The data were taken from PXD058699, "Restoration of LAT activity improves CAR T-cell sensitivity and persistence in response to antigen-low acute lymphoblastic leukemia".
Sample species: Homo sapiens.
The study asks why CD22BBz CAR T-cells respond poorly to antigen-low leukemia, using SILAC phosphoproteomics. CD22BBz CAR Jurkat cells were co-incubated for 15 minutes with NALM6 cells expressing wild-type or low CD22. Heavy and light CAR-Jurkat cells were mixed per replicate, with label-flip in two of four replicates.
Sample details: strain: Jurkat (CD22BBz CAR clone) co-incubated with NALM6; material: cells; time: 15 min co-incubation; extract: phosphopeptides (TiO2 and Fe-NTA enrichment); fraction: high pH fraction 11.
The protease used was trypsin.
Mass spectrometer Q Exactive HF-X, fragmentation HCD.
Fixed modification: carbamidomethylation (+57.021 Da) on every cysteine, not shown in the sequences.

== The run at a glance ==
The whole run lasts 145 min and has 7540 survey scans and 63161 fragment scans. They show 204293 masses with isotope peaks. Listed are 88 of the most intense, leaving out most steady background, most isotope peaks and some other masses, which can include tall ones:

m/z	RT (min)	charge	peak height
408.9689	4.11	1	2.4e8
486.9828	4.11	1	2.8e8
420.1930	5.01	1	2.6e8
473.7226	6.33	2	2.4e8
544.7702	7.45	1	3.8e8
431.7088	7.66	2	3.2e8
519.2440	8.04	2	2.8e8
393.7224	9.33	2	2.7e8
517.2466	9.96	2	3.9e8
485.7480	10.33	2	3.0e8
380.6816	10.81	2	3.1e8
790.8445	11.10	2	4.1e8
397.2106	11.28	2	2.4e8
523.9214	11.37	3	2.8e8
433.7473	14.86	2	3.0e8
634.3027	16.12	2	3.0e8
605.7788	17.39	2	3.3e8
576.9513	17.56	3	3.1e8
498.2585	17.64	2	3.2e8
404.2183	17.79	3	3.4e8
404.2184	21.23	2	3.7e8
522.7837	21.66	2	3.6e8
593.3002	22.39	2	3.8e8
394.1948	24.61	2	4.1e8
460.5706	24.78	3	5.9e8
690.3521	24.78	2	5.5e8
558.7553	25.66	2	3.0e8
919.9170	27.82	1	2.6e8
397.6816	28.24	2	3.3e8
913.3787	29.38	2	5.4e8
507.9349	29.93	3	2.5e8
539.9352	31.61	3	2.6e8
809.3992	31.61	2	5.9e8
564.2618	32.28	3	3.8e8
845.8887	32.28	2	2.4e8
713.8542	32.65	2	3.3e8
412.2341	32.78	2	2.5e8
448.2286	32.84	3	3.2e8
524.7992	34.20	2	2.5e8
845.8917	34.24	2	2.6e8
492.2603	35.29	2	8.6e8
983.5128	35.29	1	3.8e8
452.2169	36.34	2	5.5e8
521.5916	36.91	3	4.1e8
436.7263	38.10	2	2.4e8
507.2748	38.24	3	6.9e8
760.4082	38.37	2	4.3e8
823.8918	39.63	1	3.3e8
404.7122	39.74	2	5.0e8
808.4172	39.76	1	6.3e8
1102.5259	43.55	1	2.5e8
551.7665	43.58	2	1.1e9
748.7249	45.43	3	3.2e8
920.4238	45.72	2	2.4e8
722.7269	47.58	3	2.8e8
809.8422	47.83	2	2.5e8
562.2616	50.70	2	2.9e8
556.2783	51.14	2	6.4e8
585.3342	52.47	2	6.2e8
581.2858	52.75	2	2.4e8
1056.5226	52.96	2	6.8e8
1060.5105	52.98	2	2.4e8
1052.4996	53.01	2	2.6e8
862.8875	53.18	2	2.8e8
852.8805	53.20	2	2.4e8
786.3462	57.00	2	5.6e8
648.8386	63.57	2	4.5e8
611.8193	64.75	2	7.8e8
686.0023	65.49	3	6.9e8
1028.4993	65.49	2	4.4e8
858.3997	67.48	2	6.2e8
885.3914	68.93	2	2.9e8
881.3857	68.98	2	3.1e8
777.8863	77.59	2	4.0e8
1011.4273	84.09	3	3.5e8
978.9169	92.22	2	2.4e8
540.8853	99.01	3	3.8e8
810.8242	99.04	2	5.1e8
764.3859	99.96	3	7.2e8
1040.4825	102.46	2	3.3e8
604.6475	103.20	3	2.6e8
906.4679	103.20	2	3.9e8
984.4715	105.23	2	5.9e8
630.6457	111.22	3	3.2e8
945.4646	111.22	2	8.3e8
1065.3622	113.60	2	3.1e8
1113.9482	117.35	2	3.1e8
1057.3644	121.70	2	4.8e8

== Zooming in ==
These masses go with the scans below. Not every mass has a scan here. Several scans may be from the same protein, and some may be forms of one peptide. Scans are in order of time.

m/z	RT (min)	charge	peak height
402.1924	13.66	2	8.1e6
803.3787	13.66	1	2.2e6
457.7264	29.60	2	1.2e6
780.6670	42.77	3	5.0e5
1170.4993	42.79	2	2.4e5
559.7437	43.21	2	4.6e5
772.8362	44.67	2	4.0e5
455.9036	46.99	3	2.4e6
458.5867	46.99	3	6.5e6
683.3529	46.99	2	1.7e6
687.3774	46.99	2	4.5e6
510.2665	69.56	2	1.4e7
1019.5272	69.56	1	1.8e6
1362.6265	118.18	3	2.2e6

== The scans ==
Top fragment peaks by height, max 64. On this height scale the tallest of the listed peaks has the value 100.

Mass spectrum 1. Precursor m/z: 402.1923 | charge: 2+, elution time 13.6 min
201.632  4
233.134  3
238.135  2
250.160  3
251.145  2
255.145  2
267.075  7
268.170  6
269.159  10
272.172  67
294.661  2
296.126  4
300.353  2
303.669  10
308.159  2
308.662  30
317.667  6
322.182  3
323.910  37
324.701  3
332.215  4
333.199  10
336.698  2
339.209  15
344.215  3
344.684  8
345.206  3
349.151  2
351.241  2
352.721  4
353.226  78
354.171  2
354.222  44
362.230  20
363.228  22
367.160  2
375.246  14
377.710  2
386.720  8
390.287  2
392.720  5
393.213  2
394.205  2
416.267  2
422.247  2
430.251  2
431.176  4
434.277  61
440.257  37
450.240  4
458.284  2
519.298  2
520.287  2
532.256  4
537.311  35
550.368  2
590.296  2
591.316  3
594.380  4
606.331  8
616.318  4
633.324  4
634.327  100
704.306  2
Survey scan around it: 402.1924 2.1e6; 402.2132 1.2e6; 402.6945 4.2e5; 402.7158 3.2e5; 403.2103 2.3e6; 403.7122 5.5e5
Call: VS[Phospho]PTASR[Label:13C(6)]
Probability correct: 0.99
Alternatives: n/a
Source protein: Tumor necrosis factor alpha-induced protein 3 (TNFAIP3, P21580)
Peak annotations: 268.170 is y2; 339.209 is y3; 440.257 is y4; 537.311 is y5; 269.159 is y5++; 704.306 is y6; 267.075 is b2; 250.160 is y2-H2O; 251.145 is y2-NH3; 322.182 is y3-NH3; 422.247 is y4-H2O; 519.298 is y5-H2O; 520.287 is y5-NH3; 606.331 is y6-H3PO4; 303.669 is y6-H3PO4++

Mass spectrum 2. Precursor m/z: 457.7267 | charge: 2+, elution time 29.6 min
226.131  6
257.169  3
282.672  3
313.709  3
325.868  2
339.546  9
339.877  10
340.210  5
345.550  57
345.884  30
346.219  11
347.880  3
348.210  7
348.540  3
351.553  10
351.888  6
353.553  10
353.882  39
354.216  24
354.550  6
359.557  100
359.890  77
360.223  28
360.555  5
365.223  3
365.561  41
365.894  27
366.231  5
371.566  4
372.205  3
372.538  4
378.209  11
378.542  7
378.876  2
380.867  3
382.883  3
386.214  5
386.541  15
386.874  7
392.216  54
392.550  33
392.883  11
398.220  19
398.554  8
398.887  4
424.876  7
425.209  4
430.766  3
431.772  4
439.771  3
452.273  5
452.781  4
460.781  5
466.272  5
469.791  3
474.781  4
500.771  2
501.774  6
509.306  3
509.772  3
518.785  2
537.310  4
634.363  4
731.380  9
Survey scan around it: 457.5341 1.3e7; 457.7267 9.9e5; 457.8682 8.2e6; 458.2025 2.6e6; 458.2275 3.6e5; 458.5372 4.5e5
Call: LS[Phospho]PATPSR[Label:13C(6)]
Probability correct: 0.60
Alternatives: n/a
Source protein: ATPase MORC2 (MORC2, Q9Y6X9), if the peptide is right
Peak annotations: 365.223 is y3; 466.272 is y4; 537.310 is y5; 634.363 is y6

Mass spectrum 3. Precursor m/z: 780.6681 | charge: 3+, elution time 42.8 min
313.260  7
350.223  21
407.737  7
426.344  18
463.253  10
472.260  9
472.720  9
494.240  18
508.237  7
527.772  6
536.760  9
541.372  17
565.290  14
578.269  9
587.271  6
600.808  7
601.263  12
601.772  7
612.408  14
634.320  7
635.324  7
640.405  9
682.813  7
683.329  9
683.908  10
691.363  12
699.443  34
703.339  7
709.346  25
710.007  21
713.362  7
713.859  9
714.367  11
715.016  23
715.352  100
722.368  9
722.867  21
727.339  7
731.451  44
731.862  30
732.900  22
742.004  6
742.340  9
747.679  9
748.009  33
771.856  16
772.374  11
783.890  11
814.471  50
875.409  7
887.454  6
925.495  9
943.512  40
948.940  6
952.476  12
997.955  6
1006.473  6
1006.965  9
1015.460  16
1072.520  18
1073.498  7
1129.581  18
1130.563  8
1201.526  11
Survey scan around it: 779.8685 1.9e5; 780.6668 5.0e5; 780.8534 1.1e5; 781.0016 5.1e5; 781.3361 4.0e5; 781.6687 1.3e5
Call: K[Label:2H(4)]DSNELS[Phospho]DS[Phospho]AGEEDSADLK[Label:2H(4)]R[Label:13C(6)]
Probability correct: 0.98
Alternatives: n/a
Source protein: ATPase MORC2 (MORC2, Q9Y6X9)
Peak annotations: 313.260 is y2; 426.344 is y3; 541.372 is y4; 612.408 is y5; 699.443 is y6; 350.223 is y6++; 814.471 is y7; 407.737 is y7++; 943.512 is y8; 472.260 is y8++; 1129.581 is y10; 565.290 is y10++; 600.808 is y11++; 578.269 is b5; 691.363 is b6; 925.495 is y8-H2O; 463.253 is y8-H2O++; 527.772 is y9-H2O++; 635.324 is y12-H3PO4++; 875.409 is b8-H3PO4; 748.009 is parent-H3PO4+++

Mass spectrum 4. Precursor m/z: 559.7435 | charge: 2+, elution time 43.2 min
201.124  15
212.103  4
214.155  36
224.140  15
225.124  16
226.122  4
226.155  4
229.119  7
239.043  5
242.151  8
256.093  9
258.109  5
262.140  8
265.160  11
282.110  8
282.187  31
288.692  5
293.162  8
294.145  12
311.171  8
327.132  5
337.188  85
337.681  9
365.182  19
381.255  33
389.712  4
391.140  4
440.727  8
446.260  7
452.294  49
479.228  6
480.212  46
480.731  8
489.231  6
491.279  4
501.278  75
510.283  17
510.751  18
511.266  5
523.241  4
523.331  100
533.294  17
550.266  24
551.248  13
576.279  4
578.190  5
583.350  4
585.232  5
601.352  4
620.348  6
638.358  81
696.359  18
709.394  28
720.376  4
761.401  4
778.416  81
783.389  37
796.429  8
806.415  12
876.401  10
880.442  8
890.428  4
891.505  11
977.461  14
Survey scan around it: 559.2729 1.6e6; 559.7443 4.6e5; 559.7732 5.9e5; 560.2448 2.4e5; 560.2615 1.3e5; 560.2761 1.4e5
Call: AS[Phospho]PSYSALDK
Probability correct: 0.90
Alternatives: n/a
Source protein: Homeobox protein Hox-C10 (HOXC10, Q9NYD6)
Peak annotations: 262.140 is y2; 446.260 is y4; 533.294 is y5; 696.359 is y6; 783.389 is y7; 880.442 is y8; 440.727 is y8++; 239.043 is b2; 510.751 is parent-H3PO4++

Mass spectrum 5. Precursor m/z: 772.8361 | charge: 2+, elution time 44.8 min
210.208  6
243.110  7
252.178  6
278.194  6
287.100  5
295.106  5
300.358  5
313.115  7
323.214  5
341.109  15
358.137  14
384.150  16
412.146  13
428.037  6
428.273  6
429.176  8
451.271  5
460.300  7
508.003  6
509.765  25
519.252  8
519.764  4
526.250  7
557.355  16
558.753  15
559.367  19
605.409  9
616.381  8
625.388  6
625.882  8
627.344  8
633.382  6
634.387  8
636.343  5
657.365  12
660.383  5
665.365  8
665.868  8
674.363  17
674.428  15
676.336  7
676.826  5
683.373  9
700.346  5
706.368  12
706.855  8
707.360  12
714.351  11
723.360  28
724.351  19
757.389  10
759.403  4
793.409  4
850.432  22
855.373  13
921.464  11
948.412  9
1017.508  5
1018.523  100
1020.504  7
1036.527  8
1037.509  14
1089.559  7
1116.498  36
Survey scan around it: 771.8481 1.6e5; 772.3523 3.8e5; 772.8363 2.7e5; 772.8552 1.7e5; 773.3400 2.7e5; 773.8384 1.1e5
Call: AGNDAPAGCLS[Phospho]QAAR[Label:13C(6)]
Probability correct: 0.99
Alternatives: n/a
Source protein: Tumor necrosis factor alpha-induced protein 3 (TNFAIP3, P21580)
Peak annotations: 252.178 is y2; 323.214 is y3; 451.271 is y4; 948.412 is y8; 1116.498 is y10; 558.753 is y10++; 243.110 is b3; 358.137 is b4; 429.176 is b5; 633.382 is y6-H3PO4; 793.409 is y7-H3PO4; 850.432 is y8-H3PO4; 921.464 is y9-H3PO4; 1018.523 is y10-H3PO4; 509.765 is y10-H3PO4++; 1089.559 is y11-H3PO4; 341.109 is b4-NH3; 412.146 is b5-NH3; 287.100 is int(GND)

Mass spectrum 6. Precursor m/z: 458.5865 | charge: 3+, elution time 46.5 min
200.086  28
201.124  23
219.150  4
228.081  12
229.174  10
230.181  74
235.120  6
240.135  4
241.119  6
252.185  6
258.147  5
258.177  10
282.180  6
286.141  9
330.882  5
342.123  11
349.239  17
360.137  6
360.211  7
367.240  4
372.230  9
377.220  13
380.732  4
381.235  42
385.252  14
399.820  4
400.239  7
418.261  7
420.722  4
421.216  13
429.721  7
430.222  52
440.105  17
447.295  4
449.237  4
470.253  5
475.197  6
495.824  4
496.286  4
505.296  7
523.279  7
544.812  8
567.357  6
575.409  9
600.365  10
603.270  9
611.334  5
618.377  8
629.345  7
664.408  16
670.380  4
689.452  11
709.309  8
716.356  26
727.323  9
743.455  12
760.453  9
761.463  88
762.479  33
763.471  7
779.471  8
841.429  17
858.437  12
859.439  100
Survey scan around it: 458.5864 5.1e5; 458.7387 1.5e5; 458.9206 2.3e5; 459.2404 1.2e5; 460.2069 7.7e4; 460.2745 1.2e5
Call: DAVPK[Label:2H(4)]PPLS[Phospho]PHK[Label:2H(4)]
Probability correct: 0.99
Alternatives: n/a
Source protein: BEN domain-containing protein 5 (BEND5, Q7L4P6)
Peak annotations: 385.252 is y3; 859.439 is y7; 430.222 is y7++; 496.286 is y8++; 544.812 is y9++; 286.141 is b3; 367.240 is y3-H2O; 567.357 is y5-H3PO4; 664.408 is y6-H3PO4; 761.463 is y7-H3PO4; 841.429 is y7-H2O; 381.235 is y7-H3PO4++; 421.216 is y7-H2O++; 447.295 is y8-H3PO4++; 495.824 is y9-H3PO4++; 258.147 is a3; 230.181 is int(PK[Label:2H(4)]); 235.120 is int(PH); 475.197 is int(PPLS[Phospho]); 709.309 is int(PPLS[Phospho]PH)

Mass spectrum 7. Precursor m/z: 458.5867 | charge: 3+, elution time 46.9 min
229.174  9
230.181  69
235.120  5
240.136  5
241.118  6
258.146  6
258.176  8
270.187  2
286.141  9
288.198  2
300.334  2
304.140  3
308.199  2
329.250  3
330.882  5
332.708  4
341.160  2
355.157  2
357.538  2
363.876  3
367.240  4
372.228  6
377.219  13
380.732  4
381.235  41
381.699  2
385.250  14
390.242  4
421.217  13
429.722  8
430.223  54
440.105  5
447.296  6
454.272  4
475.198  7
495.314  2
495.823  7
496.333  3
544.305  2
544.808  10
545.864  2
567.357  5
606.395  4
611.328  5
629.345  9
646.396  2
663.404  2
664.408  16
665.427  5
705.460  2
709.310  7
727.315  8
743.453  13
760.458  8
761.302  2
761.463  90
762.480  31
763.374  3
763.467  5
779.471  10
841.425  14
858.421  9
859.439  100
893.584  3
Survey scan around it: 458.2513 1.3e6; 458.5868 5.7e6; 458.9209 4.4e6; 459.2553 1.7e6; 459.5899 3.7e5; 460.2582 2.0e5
The same precursor as scan 6 and at about the same time. The peaks in common include that scan's b3, y3, y7, y7++ and y9++.
Call: DAVPK[Label:2H(4)]PPLS[Phospho]PHK[Label:2H(4)]
Probability correct: 0.99
Alternatives: n/a
Source protein: BEN domain-containing protein 5 (BEND5, Q7L4P6)
Peak annotations: 288.198 is y2; 385.250 is y3; 381.699 is y6++; 859.439 is y7; 430.223 is y7++; 544.808 is y9++; 286.141 is b3; 270.187 is y2-H2O; 367.240 is y3-H2O; 454.272 is y4-H3PO4; 567.357 is y5-H3PO4; 664.408 is y6-H3PO4; 332.708 is y6-H3PO4++; 761.463 is y7-H3PO4; 841.425 is y7-H2O; 381.235 is y7-H3PO4++; 421.217 is y7-H2O++; 893.584 is y8-H3PO4; 447.296 is y8-H3PO4++; 495.823 is y9-H3PO4++; 258.146 is a3; 230.181 is int(PK[Label:2H(4)]); 235.120 is int(PH); 308.199 is int(PPL); 329.250 is int(VPK[Label:2H(4)]); 475.198 is int(PPLS[Phospho]); 709.310 is int(PPLS[Phospho]PH)

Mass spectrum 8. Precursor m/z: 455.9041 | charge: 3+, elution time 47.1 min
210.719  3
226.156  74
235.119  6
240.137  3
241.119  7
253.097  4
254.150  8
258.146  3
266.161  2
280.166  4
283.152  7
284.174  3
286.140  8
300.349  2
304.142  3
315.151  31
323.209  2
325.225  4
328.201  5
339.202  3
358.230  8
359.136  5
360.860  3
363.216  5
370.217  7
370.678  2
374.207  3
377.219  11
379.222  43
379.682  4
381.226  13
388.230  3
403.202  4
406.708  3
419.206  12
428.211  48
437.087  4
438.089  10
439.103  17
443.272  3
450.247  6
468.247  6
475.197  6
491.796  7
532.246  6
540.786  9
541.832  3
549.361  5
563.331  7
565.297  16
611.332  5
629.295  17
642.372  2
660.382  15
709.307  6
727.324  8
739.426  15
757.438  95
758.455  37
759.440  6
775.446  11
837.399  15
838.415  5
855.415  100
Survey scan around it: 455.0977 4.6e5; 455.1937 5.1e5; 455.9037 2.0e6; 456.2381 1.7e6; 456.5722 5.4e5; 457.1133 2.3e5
Call: DAVPKPPLS[Phospho]PHK
Probability correct: 0.99
Alternatives: n/a
Source protein: BEN domain-containing protein 5 (BEND5, Q7L4P6)
Peak annotations: 284.174 is y2; 381.226 is y3; 379.682 is y6++; 855.415 is y7; 428.211 is y7++; 540.786 is y9++; 360.860 is y9+++; 286.140 is b3; 266.161 is y2-H2O; 363.216 is y3-H2O; 450.247 is y4-H3PO4; 563.331 is y5-H3PO4; 660.382 is y6-H3PO4; 370.678 is y6-H2O++; 757.438 is y7-H3PO4; 837.399 is y7-H2O; 379.222 is y7-H3PO4++; 419.206 is y7-H2O++; 443.272 is y8-H3PO4++; 491.796 is y9-H3PO4++; 258.146 is a3; 226.156 is int(PK); 235.119 is int(PH); 323.209 is int(PKP); 325.225 is int(VPK); 475.197 is int(PPLS[Phospho]); 709.307 is int(PPLS[Phospho]PH)

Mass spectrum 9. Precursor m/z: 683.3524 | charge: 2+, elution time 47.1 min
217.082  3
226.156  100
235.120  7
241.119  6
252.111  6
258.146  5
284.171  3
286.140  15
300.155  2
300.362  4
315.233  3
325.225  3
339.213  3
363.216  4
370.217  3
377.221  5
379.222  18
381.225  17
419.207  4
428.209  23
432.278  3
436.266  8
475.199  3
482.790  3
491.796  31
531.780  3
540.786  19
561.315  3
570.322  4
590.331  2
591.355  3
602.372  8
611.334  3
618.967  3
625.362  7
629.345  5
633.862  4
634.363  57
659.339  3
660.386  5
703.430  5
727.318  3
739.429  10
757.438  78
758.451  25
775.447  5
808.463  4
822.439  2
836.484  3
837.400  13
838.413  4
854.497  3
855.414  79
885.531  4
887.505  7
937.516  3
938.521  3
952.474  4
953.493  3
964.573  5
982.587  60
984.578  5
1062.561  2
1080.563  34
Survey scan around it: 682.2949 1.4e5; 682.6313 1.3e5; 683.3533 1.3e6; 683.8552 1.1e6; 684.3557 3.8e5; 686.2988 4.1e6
The same neutral mass as scan 8, in a different charge state and at about the same time. Recurring here: scan 8's b3, y2, y3, y7, y7++ and y9++.
Call: DAVPKPPLS[Phospho]PHK
Probability correct: 0.99
Alternatives: n/a
Source protein: BEN domain-containing protein 5 (BEND5, Q7L4P6)
Peak annotations: 284.171 is y2; 381.225 is y3; 855.414 is y7; 428.209 is y7++; 1080.563 is y9; 540.786 is y9++; 286.140 is b3; 363.216 is y3-H2O; 660.386 is y6-H3PO4; 757.438 is y7-H3PO4; 837.400 is y7-H2O; 379.222 is y7-H3PO4++; 419.207 is y7-H2O++; 885.531 is y8-H3PO4; 982.587 is y9-H3PO4; 1062.561 is y9-H2O; 491.796 is y9-H3PO4++; 531.780 is y9-H2O++; 590.331 is b6-H2O; 887.505 is b9-H3PO4; 561.315 is b11-H3PO4++; 258.146 is a3; 634.363 is parent-H3PO4++; 226.156 is int(PK); 235.120 is int(PH); 325.225 is int(VPK)

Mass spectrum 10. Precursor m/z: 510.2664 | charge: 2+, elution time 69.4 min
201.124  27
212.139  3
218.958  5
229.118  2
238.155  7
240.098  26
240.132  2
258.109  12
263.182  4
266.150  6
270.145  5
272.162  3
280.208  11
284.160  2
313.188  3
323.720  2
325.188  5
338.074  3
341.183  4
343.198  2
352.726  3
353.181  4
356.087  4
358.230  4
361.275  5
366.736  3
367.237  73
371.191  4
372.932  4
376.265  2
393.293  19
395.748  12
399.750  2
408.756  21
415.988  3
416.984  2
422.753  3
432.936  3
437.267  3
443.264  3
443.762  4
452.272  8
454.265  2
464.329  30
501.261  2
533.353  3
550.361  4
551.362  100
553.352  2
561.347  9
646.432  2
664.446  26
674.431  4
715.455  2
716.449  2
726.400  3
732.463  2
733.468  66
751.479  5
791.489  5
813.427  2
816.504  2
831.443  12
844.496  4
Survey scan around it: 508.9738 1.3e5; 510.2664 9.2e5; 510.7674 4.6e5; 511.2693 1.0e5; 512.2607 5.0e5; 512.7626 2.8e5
Call: STS[Phospho]LSALVR[Label:13C(6)]
Probability correct: 0.98
Alternatives: n/a
Source protein: DENN domain-containing protein 4C (DENND4C, Q5VZ89)
Peak annotations: 280.208 is y2; 393.293 is y3; 464.329 is y4; 551.362 is y5; 664.446 is y6; 831.443 is y7; 356.087 is b3; 263.182 is y2-NH3; 376.265 is y3-NH3; 533.353 is y5-H2O; 646.432 is y6-H2O; 323.720 is y6-H2O++; 733.468 is y7-H3PO4; 813.427 is y7-H2O; 367.237 is y7-H3PO4++; 258.109 is b3-H3PO4; 338.074 is b3-H2O; 371.191 is b4-H3PO4; 501.261 is parent-H2O++; 201.124 is int(LS); 272.162 is int(LSA)

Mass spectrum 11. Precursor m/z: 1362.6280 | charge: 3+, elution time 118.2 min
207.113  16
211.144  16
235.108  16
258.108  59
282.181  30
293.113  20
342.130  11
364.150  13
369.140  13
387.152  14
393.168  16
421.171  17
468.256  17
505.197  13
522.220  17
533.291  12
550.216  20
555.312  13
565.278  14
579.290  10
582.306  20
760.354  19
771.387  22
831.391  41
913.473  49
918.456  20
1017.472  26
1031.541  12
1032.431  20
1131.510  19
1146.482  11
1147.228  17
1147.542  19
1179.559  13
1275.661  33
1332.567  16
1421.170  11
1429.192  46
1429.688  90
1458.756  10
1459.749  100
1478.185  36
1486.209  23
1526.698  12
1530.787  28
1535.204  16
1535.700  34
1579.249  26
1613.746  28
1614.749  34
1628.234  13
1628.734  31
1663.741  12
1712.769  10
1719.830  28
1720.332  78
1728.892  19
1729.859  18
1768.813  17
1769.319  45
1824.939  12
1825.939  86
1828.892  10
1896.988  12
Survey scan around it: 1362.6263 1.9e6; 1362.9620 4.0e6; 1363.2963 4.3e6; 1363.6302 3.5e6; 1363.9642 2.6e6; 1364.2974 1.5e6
Call: GEAYEPLAWNPEES[Phospho]TGGPHSAPPTAPSPFLFSETTAMK[Label:2H(4)]
Probability correct: 0.55
Alternatives: GEAYEPLAWNPEEST[Phospho]GGPHSAPPTAPSPFLFSETTAMK[Label:2H(4)] 0.25; GEAYEPLAWNPEESTGGPHS[Phospho]APPTAPSPFLFSETTAMK[Label:2H(4)] 0.10
The doubt is over which residue is modified.
Source protein: Tumor necrosis factor alpha-induced protein 3 (TNFAIP3, P21580)
Peak annotations for the first candidate: 282.181 is y2; 555.312 is y5; 771.387 is y7; 918.456 is y8; 1031.541 is y9; 1275.661 is y11; 1459.749 is y13; 1530.787 is y14; 1728.892 is y16; 1825.939 is y17; 913.473 is y17++; 1896.988 is y18; 1478.185 is y28++; 1535.204 is y29++; 1628.234 is y30++; 1663.741 is y31++; 1768.813 is y33++; 258.108 is b3; 421.171 is b4; 550.216 is b5; 760.354 is b7; 831.391 is b8; 1017.472 is b9; 1131.510 is b10; 1429.192 is y28-H3PO4++; 1486.209 is y29-H3PO4++; 1526.698 is y29-NH3++; 1579.249 is y30-H3PO4++; 1719.830 is y33-H3PO4++; 1535.700 is b30-H3PO4++; 522.220 is a5; 207.113 is int(AY-CO); 211.144 is int(PL); 235.108 is int(AY); 293.113 is int(YE); 364.150 is int(EAY); 582.306 is int(PLAWN); 1429.688 is y28-H3PO4++ 13C; 1628.734 is y30++ 13C; 1720.332 is y33-H3PO4++ 13C; 1769.319 is y33++ 13C

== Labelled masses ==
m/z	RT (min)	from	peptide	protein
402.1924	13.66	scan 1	VS[Phospho]PTASR[Label:13C(6)]	TNFAIP3
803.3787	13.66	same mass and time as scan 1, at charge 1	VS[Phospho]PTASR[Label:13C(6)]	TNFAIP3
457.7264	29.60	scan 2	LS[Phospho]PATPSR[Label:13C(6)] (uncertain)	MORC2, if the peptide is right
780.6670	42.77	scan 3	K[Label:2H(4)]DSNELS[Phospho]DS[Phospho]AGEEDSADLK[Label:2H(4)]R[Label:13C(6)]	MORC2
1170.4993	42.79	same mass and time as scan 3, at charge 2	K[Label:2H(4)]DSNELS[Phospho]DS[Phospho]AGEEDSADLK[Label:2H(4)]R[Label:13C(6)]	MORC2
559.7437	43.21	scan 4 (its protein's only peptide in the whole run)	AS[Phospho]PSYSALDK	HOXC10 (rests on one peptide)
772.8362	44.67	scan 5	AGNDAPAGCLS[Phospho]QAAR[Label:13C(6)]	TNFAIP3
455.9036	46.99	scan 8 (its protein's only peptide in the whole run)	DAVPKPPLS[Phospho]PHK	BEND5 (rests on one peptide)
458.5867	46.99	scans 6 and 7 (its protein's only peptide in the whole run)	DAVPK[Label:2H(4)]PPLS[Phospho]PHK[Label:2H(4)]	BEND5 (rests on one peptide)
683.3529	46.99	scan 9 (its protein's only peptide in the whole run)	DAVPKPPLS[Phospho]PHK	BEND5 (rests on one peptide)
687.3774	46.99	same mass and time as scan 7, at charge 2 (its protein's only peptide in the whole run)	DAVPK[Label:2H(4)]PPLS[Phospho]PHK[Label:2H(4)]	BEND5 (rests on one peptide)
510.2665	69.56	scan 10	STS[Phospho]LSALVR[Label:13C(6)]	DENND4C
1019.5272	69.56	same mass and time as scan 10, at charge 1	STS[Phospho]LSALVR[Label:13C(6)]	DENND4C
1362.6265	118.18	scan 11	GEAYEPLAWNPEES[Phospho]TGGPHSAPPTAPSPFLFSETTAMK[Label:2H(4)] (site uncertain)	TNFAIP3

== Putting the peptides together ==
- Scans 1, 5 and 11: 3 peptides of Tumor necrosis factor alpha-induced protein 3 (TNFAIP3, P21580). These scans cover residues 440-477, 582-596 and 644-650 of its 790 residues.